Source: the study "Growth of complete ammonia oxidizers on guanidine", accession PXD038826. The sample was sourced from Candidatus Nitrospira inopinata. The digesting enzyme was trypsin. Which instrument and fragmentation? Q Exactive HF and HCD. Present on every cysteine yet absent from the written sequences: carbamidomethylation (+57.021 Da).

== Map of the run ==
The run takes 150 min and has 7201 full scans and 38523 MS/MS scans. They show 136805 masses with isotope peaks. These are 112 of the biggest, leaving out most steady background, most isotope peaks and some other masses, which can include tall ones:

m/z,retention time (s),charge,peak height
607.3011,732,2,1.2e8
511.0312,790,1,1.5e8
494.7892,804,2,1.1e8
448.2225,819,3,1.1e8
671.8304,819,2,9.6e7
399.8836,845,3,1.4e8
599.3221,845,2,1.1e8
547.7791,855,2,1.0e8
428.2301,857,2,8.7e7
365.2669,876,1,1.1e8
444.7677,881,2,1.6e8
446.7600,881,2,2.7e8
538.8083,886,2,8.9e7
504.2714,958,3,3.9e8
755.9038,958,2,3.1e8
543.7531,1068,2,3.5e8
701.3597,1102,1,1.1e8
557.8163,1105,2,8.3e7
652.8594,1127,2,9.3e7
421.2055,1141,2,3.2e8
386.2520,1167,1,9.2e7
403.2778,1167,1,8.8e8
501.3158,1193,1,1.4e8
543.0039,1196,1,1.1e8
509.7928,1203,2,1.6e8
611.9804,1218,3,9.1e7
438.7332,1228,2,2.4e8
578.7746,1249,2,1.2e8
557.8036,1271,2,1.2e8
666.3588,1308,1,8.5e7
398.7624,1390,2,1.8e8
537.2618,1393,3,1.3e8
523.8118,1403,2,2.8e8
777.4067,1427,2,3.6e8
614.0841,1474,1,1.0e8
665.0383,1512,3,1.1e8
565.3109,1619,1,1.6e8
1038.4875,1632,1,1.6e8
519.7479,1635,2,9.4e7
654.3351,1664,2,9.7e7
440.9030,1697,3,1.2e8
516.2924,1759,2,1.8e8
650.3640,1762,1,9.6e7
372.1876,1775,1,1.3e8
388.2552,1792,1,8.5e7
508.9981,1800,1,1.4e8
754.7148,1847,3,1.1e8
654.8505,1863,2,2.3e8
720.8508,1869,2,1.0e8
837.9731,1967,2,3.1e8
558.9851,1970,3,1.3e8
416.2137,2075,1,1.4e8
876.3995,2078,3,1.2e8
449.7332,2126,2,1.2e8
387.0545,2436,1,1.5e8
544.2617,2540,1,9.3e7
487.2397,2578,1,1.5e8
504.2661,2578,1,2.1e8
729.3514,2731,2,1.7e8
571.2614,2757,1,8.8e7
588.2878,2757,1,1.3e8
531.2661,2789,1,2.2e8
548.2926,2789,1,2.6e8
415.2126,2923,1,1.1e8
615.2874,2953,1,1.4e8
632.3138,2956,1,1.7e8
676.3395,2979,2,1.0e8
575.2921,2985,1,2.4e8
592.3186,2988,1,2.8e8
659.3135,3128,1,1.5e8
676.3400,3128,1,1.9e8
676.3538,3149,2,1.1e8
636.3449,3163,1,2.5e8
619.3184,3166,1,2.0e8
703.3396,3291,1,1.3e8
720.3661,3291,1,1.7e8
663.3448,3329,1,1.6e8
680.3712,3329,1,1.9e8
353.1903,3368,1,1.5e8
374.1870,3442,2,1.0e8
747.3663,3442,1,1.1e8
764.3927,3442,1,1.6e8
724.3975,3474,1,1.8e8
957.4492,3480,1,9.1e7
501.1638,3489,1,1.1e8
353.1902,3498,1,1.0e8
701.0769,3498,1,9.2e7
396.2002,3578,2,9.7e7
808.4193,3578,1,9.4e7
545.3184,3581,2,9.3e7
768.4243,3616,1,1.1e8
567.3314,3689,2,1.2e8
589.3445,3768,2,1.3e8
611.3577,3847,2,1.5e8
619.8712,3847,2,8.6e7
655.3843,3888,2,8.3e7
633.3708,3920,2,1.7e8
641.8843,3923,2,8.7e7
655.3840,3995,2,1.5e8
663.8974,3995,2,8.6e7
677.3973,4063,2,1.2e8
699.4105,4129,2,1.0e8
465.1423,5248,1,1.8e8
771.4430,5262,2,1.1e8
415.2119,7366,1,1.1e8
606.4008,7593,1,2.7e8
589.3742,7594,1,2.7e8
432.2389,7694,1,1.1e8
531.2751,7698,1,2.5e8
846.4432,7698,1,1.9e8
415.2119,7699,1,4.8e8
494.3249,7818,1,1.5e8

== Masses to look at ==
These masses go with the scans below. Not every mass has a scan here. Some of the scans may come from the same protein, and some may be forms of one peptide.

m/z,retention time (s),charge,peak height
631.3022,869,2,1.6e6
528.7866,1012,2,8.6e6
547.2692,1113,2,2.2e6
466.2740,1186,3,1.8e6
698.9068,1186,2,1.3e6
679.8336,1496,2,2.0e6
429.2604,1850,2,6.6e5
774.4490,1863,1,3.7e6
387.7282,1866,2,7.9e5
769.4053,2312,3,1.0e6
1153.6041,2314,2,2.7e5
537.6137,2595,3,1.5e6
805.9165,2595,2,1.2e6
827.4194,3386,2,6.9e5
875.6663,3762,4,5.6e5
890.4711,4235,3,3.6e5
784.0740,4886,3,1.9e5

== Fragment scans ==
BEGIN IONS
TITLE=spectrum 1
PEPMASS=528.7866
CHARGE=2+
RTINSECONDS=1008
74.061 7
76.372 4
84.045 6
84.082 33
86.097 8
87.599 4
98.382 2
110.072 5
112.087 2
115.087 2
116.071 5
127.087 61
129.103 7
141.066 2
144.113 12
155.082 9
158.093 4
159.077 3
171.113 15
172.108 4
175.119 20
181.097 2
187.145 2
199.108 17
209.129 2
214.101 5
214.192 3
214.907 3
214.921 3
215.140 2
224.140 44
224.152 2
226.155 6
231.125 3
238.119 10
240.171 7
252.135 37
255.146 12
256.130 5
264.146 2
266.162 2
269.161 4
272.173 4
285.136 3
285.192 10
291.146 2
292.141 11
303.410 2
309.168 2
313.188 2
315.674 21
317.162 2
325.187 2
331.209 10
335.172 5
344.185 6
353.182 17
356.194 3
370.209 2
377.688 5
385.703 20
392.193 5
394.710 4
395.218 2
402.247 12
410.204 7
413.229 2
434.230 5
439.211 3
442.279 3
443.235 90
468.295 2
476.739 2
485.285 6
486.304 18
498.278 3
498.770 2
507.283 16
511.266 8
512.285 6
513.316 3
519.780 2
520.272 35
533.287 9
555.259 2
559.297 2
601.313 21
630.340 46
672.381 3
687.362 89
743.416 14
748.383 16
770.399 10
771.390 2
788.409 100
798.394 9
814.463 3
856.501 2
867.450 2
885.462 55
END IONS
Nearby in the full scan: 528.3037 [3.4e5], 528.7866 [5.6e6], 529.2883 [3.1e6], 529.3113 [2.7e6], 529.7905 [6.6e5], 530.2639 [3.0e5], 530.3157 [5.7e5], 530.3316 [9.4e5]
Peak labels:
175.119  y1
331.209  y3
402.247  y4
533.287  y5
630.340  y6
315.674  y6(2+)
687.362  y7
344.185  y7(2+)
788.409  y8
394.710  y8(2+)
885.462  y9
443.235  y9(2+)
269.161  b2
370.209  b3
392.193  b8(2+)
158.093  y1-NH3
770.399  y8-H2O
771.390  y8-NH3
385.703  y8-H2O(2+)
867.450  y9-H2O
434.230  y9-H2O(2+)
252.135  b2-NH3
353.182  b3-NH3
410.204  b4-NH3
144.113  a1
519.780  parent-H2O(2+)
520.272  parent-NH3(2+)
127.087  int. GP-CO
141.066  int. TG-H2O
155.082  int. GP
159.077  int. TG
171.113  int. PT-CO
181.097  int. PT-H2O
199.108  int. PT
238.119  int. PTG-H2O
256.130  int. PTG
555.259  int. PTGPMA
74.061  Imm-T
112.087  Imm-R-NH3
Best match: K(carb)PTGPMAGVR
Estimated confidence: medium
Could also be: (carb)-KPTGPMAGVR, very low
Localization is not certain.

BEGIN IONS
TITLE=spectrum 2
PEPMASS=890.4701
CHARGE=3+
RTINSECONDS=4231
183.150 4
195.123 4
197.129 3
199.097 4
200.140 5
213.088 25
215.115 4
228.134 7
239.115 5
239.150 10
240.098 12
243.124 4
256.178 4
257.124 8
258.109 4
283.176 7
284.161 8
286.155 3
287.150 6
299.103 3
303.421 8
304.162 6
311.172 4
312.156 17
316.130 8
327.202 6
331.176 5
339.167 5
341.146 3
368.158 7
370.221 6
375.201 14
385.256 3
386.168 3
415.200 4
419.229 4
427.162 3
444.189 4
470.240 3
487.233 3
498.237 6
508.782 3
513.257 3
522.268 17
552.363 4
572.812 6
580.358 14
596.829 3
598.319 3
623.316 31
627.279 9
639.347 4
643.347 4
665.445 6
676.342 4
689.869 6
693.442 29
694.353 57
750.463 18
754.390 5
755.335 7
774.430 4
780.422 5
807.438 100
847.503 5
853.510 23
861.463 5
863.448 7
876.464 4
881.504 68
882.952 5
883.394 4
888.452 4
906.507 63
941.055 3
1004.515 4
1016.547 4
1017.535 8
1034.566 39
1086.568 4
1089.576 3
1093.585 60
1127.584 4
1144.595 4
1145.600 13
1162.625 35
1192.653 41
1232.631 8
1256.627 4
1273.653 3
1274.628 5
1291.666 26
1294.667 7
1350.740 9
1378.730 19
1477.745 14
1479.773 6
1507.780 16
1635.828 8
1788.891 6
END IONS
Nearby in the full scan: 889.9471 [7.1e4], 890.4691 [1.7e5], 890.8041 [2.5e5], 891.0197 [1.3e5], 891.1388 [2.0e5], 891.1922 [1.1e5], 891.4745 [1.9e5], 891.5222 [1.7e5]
Peak labels:
304.162  y2
375.201  y3
522.268  y4
623.316  y5
694.353  y6
807.438  y7
906.507  y8
1034.566  y9
1162.625  y10
1291.666  y11
1477.745  y12
1788.891  y15
256.178  b2
370.221  b3
580.358  b5
693.442  b6
750.463  b7
881.504  b8
1093.585  b10
1192.653  b11
596.829  b11(2+)
1378.730  b12
689.869  b12(2+)
1507.780  b13
754.390  b13(2+)
1635.828  b14
676.342  y6-H2O
339.167  y6-NH3(2+)
1016.547  y9-H2O
1017.535  y9-NH3
508.782  y9-H2O(2+)
1145.600  y10-NH3
572.812  y10-H2O(2+)
1273.653  y11-H2O
239.150  b2-NH3
552.363  a5
665.445  a6
853.510  a8
1350.740  a12
1479.773  a13
200.140  int. QV-CO
213.088  int. PD
228.134  int. QV
240.098  int. EQ-H2O
257.124  int. QQ
258.109  int. EQ
286.155  int. VW
312.156  int. PDV
316.130  int. WE
368.158  int. EQQ-H2O
386.168  int. EQQ
415.200  int. VWE
444.189  int. WEQ
498.237  int. PDVW
627.279  int. PDVWE
755.335  int. PDVWEQ
Best match: VRNPLLGMPDVWEQQVLATFAER
Estimated confidence: high

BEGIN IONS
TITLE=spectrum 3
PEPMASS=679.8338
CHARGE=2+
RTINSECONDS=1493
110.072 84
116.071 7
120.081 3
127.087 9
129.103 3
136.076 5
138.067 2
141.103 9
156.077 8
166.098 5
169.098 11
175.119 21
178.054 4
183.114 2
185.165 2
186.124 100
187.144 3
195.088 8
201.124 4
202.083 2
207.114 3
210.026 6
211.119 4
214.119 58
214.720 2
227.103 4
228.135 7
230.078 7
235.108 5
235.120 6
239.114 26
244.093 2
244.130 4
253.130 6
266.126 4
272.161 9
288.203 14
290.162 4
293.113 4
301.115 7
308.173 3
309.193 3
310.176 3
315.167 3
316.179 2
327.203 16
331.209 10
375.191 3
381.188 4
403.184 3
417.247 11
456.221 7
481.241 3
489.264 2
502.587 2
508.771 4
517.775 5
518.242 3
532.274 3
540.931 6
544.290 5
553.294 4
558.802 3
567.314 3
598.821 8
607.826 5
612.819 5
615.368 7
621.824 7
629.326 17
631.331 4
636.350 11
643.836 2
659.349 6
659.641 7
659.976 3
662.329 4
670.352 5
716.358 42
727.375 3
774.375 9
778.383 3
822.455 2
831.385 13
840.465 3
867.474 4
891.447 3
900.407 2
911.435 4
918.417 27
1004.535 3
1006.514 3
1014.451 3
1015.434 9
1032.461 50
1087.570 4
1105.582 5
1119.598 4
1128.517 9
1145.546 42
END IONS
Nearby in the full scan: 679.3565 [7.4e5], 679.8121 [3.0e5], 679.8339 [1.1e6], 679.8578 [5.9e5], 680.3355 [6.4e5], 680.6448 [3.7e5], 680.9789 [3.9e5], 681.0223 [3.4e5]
Peak labels:
175.119  y1
288.203  y2
417.247  y3
532.274  y4
629.326  y5
716.358  y6
831.385  y7
918.417  y8
1032.461  y9
1145.546  y10
214.119  b2
327.203  b3
900.407  y8-H2O
1014.451  y9-H2O
1015.434  y9-NH3
1128.517  y10-NH3
309.193  b3-H2O
310.176  b3-NH3
186.124  a2
202.083  int. NS
228.135  int. LN
315.167  int. LNS
Best match: NVLNSDSPDEIR
Estimated confidence: high

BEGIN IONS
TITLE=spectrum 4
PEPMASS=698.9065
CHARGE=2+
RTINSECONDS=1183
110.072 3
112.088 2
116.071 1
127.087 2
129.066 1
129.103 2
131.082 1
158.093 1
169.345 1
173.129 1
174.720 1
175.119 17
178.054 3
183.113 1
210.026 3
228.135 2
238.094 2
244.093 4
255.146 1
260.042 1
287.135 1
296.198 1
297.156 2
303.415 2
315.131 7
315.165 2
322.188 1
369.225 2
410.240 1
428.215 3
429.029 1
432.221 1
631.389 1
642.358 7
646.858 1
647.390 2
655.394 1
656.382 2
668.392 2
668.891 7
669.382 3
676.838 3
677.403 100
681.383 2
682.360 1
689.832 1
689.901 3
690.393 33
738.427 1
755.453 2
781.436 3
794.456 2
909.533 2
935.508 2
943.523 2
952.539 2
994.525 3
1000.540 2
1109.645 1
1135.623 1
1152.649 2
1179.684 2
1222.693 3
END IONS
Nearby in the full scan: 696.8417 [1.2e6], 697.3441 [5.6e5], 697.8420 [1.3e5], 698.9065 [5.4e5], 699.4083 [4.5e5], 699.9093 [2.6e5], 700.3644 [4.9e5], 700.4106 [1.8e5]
Peak labels:
175.119  y1
432.221  y4
642.358  y6
129.066  b2
228.135  b3
315.165  b4
755.453  b7
1222.693  b12
158.093  y1-NH3
287.135  y2-NH3
781.436  y7-NH3
952.539  y8-NH3
1152.649  y10-NH3
297.156  b4-H2O
410.240  b5-H2O
738.427  b7-NH3
369.225  b7-H2O(2+)
689.901  parent-H2O(2+)
690.393  parent-NH3(2+)
112.088  Imm-R-NH3
Best match: GAVSIK(carb)RPLGAER
Estimated confidence: fairly high

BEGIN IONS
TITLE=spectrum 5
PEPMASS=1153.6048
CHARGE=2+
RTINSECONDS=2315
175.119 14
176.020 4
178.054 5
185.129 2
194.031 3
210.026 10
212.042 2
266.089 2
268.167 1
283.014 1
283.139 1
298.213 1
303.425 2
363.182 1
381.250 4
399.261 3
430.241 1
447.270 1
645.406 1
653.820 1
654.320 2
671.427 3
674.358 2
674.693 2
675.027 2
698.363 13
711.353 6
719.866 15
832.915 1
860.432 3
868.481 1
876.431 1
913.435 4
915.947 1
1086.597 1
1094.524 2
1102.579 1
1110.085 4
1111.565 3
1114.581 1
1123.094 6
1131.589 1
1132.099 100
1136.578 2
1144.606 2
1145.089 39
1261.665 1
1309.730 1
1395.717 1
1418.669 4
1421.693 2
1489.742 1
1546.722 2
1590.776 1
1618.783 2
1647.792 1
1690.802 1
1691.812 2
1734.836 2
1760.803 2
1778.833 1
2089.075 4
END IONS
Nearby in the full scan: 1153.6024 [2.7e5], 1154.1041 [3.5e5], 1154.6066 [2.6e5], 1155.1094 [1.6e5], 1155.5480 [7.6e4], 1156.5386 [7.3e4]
Peak labels:
175.119  y1
447.270  y3
719.866  y11(2+)
185.129  b2
298.213  b3
399.261  b4
868.481  b9
1489.742  b14
1618.783  b15
430.241  y3-NH3
1261.665  y10-NH3
1421.693  y11-NH3
711.353  y11-NH3(2+)
1690.802  y14-NH3
381.250  b4-H2O
1144.606  parent-H2O(2+)
1145.089  parent-NH3(2+)
1691.812  y14-NH3+i
Best match: IALTLSGPDCAAYREQITK(carb)R
Estimated confidence: low

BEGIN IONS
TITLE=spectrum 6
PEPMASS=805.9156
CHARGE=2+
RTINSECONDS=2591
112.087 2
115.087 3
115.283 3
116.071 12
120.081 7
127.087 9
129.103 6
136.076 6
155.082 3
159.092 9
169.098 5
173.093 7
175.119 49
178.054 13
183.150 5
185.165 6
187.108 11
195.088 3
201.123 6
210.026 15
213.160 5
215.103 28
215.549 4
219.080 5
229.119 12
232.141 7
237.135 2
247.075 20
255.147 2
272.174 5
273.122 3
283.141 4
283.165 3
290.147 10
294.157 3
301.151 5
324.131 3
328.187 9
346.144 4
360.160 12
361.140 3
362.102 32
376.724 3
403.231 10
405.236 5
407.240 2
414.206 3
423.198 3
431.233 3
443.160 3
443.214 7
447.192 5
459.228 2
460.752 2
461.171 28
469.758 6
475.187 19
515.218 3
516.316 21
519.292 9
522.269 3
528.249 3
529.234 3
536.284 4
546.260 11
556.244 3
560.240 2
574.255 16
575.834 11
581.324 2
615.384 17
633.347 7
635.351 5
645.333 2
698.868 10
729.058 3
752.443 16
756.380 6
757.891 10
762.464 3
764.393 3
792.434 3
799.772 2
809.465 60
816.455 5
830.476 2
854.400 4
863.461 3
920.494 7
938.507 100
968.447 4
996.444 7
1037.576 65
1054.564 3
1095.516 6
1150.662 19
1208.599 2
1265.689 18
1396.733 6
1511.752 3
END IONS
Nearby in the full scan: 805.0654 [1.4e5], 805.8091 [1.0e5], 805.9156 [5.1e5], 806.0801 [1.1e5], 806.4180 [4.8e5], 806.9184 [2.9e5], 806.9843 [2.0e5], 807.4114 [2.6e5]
Peak labels:
175.119  y1
290.147  y2
403.231  y3
516.316  y4
615.384  y5
752.443  y6
809.465  y7
405.236  y7(2+)
938.507  y8
469.758  y8(2+)
1037.576  y9
519.292  y9(2+)
1150.662  y10
575.834  y10(2+)
1265.689  y11
633.347  y11(2+)
1396.733  y12
698.868  y12(2+)
1511.752  y13
756.380  y13(2+)
215.103  b2
346.144  b3
461.171  b4
574.255  b5
996.444  b9
1095.516  b10
1208.599  b11
273.122  y2-NH3
792.434  y7-NH3
920.494  y8-H2O
460.752  y8-H2O(2+)
443.160  b4-H2O
556.244  b5-H2O
187.108  a2
546.260  a5
968.447  a9
185.165  int. LV-CO
195.088  int. GH
201.123  int. DL-CO
213.160  int. LV
219.080  int. DM-CO
229.119  int. DL
237.135  int. HV
247.075  int. DM
294.157  int. GHV
324.131  int. EGH
328.187  int. DLV
360.160  int. MDL
362.102  int. DMD
407.240  int. GHVL
423.198  int. VEGH
459.228  int. MDLV
475.187  int. DMDL
112.087  Imm-R-NH3
Best match: VDMDLVEGHVLIDR
Estimated confidence: high

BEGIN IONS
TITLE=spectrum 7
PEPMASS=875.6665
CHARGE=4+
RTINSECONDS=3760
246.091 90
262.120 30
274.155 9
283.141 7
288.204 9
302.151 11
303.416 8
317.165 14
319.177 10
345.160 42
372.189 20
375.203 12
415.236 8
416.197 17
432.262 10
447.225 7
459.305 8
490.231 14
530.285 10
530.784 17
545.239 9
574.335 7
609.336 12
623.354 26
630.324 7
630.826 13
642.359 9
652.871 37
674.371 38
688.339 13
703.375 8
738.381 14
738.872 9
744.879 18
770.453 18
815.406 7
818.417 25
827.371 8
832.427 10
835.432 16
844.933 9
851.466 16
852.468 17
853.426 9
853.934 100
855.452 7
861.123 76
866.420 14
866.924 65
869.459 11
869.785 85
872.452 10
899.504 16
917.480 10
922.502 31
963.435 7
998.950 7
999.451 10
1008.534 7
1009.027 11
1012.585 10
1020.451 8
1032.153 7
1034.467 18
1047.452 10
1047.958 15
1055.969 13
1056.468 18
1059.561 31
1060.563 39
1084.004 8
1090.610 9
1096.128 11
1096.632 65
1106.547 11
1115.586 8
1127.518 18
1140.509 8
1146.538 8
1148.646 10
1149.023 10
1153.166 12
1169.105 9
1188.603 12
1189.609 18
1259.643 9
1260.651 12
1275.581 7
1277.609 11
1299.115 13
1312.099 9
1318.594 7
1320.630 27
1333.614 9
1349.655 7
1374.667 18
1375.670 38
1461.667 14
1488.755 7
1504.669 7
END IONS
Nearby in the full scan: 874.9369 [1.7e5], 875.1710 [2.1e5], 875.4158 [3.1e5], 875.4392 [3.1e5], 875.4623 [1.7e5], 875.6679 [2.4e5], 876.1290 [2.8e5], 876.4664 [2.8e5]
Peak labels: -
Best match: no reliable match

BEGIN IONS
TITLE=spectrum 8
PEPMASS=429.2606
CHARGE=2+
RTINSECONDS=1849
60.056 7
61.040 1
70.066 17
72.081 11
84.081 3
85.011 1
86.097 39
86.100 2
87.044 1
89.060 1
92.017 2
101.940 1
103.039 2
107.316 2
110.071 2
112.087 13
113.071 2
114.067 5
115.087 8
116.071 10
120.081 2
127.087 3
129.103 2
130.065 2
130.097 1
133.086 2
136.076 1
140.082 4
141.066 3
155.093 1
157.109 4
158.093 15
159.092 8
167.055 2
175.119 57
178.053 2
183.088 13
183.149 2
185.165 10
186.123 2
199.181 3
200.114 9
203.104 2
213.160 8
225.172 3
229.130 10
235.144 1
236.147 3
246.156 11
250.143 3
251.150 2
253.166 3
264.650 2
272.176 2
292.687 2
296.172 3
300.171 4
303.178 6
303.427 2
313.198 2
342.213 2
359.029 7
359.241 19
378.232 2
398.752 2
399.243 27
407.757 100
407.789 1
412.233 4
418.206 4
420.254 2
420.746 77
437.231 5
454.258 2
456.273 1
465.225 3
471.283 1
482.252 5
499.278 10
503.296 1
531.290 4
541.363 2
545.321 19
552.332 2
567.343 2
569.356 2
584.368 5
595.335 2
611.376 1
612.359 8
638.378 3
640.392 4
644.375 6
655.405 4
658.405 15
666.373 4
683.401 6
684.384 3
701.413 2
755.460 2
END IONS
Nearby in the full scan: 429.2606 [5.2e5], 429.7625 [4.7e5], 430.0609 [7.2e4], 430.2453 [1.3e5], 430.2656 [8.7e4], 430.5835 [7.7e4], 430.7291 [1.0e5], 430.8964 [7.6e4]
Peak labels:
175.119  y1
246.156  y2
303.178  y3
701.413  y6
612.359  b5
683.401  b6
157.109  y1-H2O
158.093  y1-NH3
229.130  y2-NH3
684.384  y6-NH3
253.166  b2-NH3
595.335  b5-NH3
666.373  b6-NH3
584.368  a5
655.405  a6
420.254  parent-H2O(2+)
420.746  parent-NH3(2+)
86.097  Imm-L/I
112.087  Imm-R-NH3
Best match: RLREGAR
Estimated confidence: low

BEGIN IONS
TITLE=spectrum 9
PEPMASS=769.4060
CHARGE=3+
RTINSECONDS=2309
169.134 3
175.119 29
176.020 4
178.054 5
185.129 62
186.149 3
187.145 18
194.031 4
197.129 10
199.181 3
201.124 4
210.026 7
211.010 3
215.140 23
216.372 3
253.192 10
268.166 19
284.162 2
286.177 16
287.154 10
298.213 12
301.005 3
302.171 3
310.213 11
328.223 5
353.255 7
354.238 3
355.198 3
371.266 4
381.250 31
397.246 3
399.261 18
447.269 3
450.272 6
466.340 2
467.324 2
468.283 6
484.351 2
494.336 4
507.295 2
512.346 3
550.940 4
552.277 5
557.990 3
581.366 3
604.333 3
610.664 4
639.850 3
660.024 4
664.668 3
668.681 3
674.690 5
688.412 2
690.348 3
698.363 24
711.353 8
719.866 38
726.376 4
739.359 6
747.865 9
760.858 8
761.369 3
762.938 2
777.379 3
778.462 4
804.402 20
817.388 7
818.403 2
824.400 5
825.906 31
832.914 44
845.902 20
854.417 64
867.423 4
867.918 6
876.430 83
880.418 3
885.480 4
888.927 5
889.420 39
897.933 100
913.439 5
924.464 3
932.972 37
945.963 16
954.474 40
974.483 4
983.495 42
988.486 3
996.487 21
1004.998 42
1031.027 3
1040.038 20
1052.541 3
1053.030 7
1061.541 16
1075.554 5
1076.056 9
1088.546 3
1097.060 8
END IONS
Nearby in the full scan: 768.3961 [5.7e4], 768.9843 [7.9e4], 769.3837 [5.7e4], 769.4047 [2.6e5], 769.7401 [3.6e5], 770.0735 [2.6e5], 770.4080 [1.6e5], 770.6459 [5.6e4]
Peak labels:
175.119  y1
447.269  y3
688.412  y5
604.333  y9(2+)
639.850  y10(2+)
719.866  y11(2+)
777.379  y12(2+)
825.906  y13(2+)
854.417  y14(2+)
897.933  y15(2+)
954.474  y16(2+)
1004.998  y17(2+)
1061.541  y18(2+)
1097.060  y19(2+)
185.129  b2
298.213  b3
399.261  b4
512.346  b5
711.353  y11-NH3(2+)
817.388  y13-NH3(2+)
845.902  y14-NH3(2+)
888.927  y15-H2O(2+)
889.420  y15-NH3(2+)
945.963  y16-NH3(2+)
996.487  y17-NH3(2+)
1052.541  y18-H2O(2+)
1053.030  y18-NH3(2+)
1088.546  y19-NH3(2+)
381.250  b4-H2O
494.336  b5-H2O
581.366  b6-H2O
371.266  a4
484.351  a5
187.145  int. LT-CO
197.129  int. LT-H2O
201.124  int. LS
215.140  int. LT
268.166  int. ALT-H2O
284.162  int. TLS-H2O
286.177  int. ALT
302.171  int. TLS
310.213  int. LTL-H2O
328.223  int. LTL
355.198  int. LSGP
Best match: IALTLSGPDCAAYREQITK(carb)R
Estimated confidence: medium

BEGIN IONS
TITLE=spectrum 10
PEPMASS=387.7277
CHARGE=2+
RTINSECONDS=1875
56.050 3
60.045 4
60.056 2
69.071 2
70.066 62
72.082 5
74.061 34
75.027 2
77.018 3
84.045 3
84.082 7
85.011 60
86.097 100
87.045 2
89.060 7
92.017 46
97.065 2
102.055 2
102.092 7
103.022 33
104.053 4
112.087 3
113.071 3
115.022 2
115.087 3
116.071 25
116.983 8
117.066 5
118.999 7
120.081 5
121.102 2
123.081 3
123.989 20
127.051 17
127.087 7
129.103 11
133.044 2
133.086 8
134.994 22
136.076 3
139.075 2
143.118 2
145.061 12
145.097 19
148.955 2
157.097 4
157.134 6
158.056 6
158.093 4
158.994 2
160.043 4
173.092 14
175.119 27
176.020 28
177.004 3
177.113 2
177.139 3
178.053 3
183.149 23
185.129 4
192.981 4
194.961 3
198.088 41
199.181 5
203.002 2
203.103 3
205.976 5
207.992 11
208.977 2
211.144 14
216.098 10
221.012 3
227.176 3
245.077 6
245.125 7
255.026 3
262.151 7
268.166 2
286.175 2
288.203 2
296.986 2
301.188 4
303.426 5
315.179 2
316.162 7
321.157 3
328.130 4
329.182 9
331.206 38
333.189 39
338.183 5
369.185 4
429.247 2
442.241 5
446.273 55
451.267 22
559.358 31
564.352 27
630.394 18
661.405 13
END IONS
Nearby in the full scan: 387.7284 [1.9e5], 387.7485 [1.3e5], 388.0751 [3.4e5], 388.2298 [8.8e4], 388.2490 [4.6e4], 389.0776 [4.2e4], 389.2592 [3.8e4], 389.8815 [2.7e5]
Peak labels:
175.119  y1
262.151  y2
333.189  y3
446.273  y4
559.358  y5
630.394  y6
145.061  b1
216.098  b2
329.182  b3
158.093  y1-NH3
245.125  y2-NH3
315.179  y3-H2O
316.162  y3-NH3
429.247  y4-NH3
198.088  b2-H2O
117.066  a1
301.188  a3
60.045  Imm-S
74.061  Imm-T
86.097  Imm-L/I
112.087  Imm-R-NH3
Best match: (carb)-TALLASR
Estimated confidence: fairly high

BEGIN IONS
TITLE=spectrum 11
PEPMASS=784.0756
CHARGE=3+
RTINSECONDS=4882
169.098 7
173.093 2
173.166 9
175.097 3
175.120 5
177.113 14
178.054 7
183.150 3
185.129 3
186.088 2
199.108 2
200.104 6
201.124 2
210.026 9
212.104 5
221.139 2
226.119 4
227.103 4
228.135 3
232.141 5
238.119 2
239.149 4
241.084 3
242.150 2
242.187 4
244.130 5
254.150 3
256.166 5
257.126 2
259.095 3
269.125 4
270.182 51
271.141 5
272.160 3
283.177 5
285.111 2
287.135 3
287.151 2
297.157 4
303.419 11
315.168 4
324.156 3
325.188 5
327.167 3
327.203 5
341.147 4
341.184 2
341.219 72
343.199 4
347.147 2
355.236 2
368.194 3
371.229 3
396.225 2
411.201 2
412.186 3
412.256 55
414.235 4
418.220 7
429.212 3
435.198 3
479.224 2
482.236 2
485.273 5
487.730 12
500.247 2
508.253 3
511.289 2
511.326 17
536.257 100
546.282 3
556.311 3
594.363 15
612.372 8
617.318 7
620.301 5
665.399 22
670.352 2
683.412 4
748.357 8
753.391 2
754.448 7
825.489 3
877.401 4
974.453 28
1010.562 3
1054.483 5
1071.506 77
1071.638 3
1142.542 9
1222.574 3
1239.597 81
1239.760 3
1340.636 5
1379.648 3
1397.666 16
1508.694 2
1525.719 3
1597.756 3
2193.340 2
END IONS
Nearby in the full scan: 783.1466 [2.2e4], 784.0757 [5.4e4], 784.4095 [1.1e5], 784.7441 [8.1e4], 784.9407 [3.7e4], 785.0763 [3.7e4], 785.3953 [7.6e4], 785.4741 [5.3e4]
Peak labels:
175.120  y1
232.141  y2
418.220  y3
546.282  y4
617.318  y5
748.357  y6
877.401  y7
974.453  y8
487.730  y8(2+)
1071.506  y9
536.257  y9(2+)
1142.542  y10
1239.597  y11
620.301  y11(2+)
1340.636  y12
1397.666  y13
1525.719  y14
270.182  b2
341.219  b3
412.256  b4
511.326  b5
612.372  b6
683.412  b7
754.448  b8
825.489  b9
1010.562  b11
1054.483  y9-NH3
1222.574  y11-NH3
1379.648  y13-H2O
1508.694  y14-NH3
594.363  b6-H2O
665.399  b7-H2O
242.187  a2
169.098  int. PA
173.093  int. TA
185.129  int. IA
186.088  int. QG
199.108  int. TP
200.104  int. AQ
201.124  int. VT
226.119  int. TAA-H2O
227.103  int. PE
242.150  int. AAV
244.130  int. TAA
254.150  int. AVT-H2O
256.166  int. IAA
257.126  int. AQG
269.125  int. QGT-H2O
271.141  int. AAQ
272.160  int. AVT
287.135  int. QGT
315.168  int. TAAA
324.156  int. PPE
327.167  int. GTPA
343.199  int. AAVT
355.236  int. IAAV
Best match: (carb)-IIAAVTAAAQGTPAPPEMAQWGR
Estimated confidence: fairly high

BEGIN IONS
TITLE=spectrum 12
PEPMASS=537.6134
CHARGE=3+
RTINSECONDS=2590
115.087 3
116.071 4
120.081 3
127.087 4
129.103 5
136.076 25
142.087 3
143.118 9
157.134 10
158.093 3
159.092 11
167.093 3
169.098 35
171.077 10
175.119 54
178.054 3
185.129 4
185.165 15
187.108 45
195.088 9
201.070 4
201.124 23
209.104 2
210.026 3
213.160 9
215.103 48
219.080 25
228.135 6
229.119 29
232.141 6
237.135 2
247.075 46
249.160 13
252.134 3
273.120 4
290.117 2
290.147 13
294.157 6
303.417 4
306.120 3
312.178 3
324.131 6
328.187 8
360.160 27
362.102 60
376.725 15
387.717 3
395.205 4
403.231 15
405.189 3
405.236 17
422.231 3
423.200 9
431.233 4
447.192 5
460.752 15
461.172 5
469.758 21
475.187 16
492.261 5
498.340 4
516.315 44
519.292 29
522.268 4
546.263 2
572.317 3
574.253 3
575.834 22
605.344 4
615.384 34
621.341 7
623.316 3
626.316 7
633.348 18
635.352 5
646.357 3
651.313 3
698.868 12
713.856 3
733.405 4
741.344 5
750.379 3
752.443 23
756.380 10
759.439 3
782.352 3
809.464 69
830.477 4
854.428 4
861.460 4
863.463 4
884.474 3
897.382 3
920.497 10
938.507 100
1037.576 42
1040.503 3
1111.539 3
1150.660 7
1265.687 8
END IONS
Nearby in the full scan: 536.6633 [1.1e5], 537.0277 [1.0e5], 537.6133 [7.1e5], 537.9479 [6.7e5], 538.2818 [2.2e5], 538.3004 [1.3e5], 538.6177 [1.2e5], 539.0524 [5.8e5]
The same neutral mass as scan 6, in a different charge state and at about the same time. The peaks in common include that scan's y9, y9(2+), y10, y10(2+), y11, y11(2+), y12(2+) and y13(2+).
Peak labels:
175.119  y1
290.147  y2
403.231  y3
516.315  y4
615.384  y5
752.443  y6
376.725  y6(2+)
809.464  y7
405.236  y7(2+)
938.507  y8
469.758  y8(2+)
1037.576  y9
519.292  y9(2+)
1150.660  y10
575.834  y10(2+)
1265.687  y11
633.348  y11(2+)
698.868  y12(2+)
756.380  y13(2+)
215.103  b2
461.172  b4
574.253  b5
158.093  y1-NH3
273.120  y2-NH3
920.497  y8-H2O
460.752  y8-H2O(2+)
187.108  a2
546.263  a5
167.093  int. GH-CO
185.165  int. LV-CO
195.088  int. GH
201.124  int. DL-CO
213.160  int. LV
219.080  int. DM-CO
229.119  int. DL
237.135  int. HV
247.075  int. DM
294.157  int. GHV
306.120  int. EGH-H2O
324.131  int. EGH
328.187  int. DLV
360.160  int. MDL
362.102  int. DMD
423.200  int. VEGH
475.187  int. DMDL
Best match: VDMDLVEGHVLIDR
Estimated confidence: high

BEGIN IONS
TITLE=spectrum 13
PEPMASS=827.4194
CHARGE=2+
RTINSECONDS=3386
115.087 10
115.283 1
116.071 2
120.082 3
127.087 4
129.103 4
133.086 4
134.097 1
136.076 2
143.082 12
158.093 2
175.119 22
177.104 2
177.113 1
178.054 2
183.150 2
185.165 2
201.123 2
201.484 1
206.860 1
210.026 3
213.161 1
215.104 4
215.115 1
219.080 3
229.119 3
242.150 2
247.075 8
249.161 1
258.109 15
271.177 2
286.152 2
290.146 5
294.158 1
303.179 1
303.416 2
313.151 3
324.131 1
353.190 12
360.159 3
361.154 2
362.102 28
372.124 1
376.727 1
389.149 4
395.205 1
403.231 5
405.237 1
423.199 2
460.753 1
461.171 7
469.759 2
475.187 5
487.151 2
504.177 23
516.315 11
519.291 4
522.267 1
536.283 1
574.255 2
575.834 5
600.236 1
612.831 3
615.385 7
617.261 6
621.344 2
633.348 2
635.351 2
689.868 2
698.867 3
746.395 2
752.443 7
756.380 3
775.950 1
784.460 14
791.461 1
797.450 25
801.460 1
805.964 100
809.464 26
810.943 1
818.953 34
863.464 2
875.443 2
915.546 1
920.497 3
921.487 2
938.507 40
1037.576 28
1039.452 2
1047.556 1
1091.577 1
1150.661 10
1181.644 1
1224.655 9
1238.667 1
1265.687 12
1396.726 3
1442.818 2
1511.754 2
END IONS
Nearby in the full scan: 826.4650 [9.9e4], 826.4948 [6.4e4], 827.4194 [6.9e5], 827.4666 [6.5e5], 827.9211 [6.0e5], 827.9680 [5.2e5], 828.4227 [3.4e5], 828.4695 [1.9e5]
Compared with scan 12, the neutral mass is about 43.01 Da heavier. Recurring here: scan 12's y9, y9(2+), y10, y10(2+), y11, y11(2+), y12(2+) and y13(2+). Shifted by that mass: that scan's b2 to 258.109, b4 to 504.177, b5 to 617.261.
Peak labels:
175.119  y1
290.146  y2
403.231  y3
516.315  y4
615.385  y5
752.443  y6
809.464  y7
405.237  y7(2+)
938.507  y8
469.759  y8(2+)
1037.576  y9
519.291  y9(2+)
1150.661  y10
575.834  y10(2+)
1265.687  y11
633.348  y11(2+)
1396.726  y12
698.867  y12(2+)
1511.754  y13
756.380  y13(2+)
143.082  b1
258.109  b2
389.149  b3
504.177  b4
617.261  b5
1039.452  b9
158.093  y1-NH3
791.461  y7-H2O
920.497  y8-H2O
921.487  y8-NH3
460.753  y8-H2O(2+)
689.868  y12-H2O(2+)
115.087  a1
361.154  a3
185.165  int. LV-CO
201.123  int. DL-CO
213.161  int. LV
219.080  int. DM-CO
229.119  int. DL
247.075  int. DM
294.158  int. GHV
324.131  int. EGH
360.159  int. MDL
362.102  int. DMD
423.199  int. VEGH
475.187  int. DMDL
Best match: (carb)-VDMDLVEGHVLIDR
Estimated confidence: fairly high

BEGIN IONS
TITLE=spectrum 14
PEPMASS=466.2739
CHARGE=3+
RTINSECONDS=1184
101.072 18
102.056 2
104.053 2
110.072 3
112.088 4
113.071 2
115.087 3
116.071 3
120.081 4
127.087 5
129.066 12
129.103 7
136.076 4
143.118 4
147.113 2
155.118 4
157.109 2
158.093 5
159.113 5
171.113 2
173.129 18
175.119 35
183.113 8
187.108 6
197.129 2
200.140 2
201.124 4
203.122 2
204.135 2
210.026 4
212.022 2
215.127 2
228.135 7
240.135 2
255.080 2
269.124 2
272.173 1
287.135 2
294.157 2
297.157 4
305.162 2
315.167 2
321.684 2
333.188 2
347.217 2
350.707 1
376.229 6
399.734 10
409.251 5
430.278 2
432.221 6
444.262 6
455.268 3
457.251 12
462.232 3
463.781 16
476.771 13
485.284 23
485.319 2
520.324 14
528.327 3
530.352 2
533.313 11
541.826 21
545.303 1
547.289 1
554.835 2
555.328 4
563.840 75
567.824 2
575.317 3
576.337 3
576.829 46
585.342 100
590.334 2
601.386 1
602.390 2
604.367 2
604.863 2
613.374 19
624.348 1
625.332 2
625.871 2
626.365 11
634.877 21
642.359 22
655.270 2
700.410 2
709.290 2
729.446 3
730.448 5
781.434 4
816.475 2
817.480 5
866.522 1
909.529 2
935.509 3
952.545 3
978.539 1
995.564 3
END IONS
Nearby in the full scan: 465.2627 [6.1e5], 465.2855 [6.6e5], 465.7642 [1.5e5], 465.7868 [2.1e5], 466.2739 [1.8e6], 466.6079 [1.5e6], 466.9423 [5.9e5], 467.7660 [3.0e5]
Same neutral mass as scan 4, in a different charge state and at about the same time. Shared peaks include scan 4's b2, b3, b4, y1, y4 and y6.
Peak labels:
175.119  y1
432.221  y4
545.303  y5
642.359  y6
321.684  y6(2+)
399.734  y7(2+)
485.284  y8(2+)
541.826  y9(2+)
585.342  y10(2+)
634.877  y11(2+)
129.066  b2
228.135  b3
315.167  b4
157.109  y1-H2O
158.093  y1-NH3
287.135  y2-NH3
624.348  y6-H2O
625.332  y6-NH3
781.434  y7-NH3
476.771  y8-NH3(2+)
533.313  y9-NH3(2+)
576.337  y10-H2O(2+)
576.829  y10-NH3(2+)
625.871  y11-H2O(2+)
626.365  y11-NH3(2+)
297.157  b4-H2O
101.072  a2
200.140  a3
143.118  int. AV-CO
159.113  int. VS-CO
171.113  int. AV
173.129  int. SI-CO
183.113  int. SI-H2O
187.108  int. VS
201.124  int. SI
528.327  int. SIK(carb)R
102.056  Imm-E
112.088  Imm-R-NH3
Best match: GAVSIK(carb)RPLGAER
Estimated confidence: fairly high

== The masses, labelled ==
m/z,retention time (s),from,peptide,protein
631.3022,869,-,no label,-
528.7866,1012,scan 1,K(carb)PTGPMAGVR (site uncertain),Uncharacterized protein (A0A0S4KV62)
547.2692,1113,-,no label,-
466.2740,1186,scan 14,GAVSIK(carb)RPLGAER,Tll0287-like domain-containing protein (A0A0S4KMB6)
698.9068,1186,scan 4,GAVSIK(carb)RPLGAER,Tll0287-like domain-containing protein (A0A0S4KMB6)
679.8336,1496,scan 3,NVLNSDSPDEIR,Uncharacterized protein (A0A0S4KV62)
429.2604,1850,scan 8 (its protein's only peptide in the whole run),RLREGAR (only a guess),"trmE, if the peptide is right (rests on one peptide)"
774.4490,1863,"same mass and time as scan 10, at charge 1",(carb)-TALLASR,Urate oxidase N-terminal domain-containing protein (A0A0S4KWG3)
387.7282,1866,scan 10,(carb)-TALLASR,Urate oxidase N-terminal domain-containing protein (A0A0S4KWG3)
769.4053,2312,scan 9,IALTLSGPDCAAYREQITK(carb)R (uncertain),"HMA domain-containing protein (A0A0S4KX94), if the peptide is right"
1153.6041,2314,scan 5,IALTLSGPDCAAYREQITK(carb)R (only a guess),"HMA domain-containing protein (A0A0S4KX94), if the peptide is right"
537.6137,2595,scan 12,VDMDLVEGHVLIDR,HMA domain-containing protein (A0A0S4KX94)
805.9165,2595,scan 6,VDMDLVEGHVLIDR,HMA domain-containing protein (A0A0S4KX94)
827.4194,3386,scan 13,(carb)-VDMDLVEGHVLIDR,HMA domain-containing protein (A0A0S4KX94)
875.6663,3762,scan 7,no label,-
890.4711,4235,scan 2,VRNPLLGMPDVWEQQVLATFAER,Tll0287-like domain-containing protein (A0A0S4KMB6)
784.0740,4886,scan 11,(carb)-IIAAVTAAAQGTPAPPEMAQWGR,Urate oxidase N-terminal domain-containing protein (A0A0S4KWG3)

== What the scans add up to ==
- Scans 1 and 3: 2 peptides of Uncharacterized protein (NITINOP_1301, A0A0S4KV62, Candidatus Nitrospira). These scans cover residues 90-99 and 124-135 of its 177 residues.
- Scans 2, 4 and 14: 2 peptides of Tll0287-like domain-containing protein (NITINOP_0626, A0A0S4KMB6, Candidatus Nitrospira). These scans cover residues 94-116 and 189-201 of its 201 residues.
- Scans 10 and 11: 2 peptides of Urate oxidase N-terminal domain-containing protein (NITINOP_0979, A0A0S4KWG3, Candidatus Nitrospira). These scans cover residues 146-175 of its 195 residues.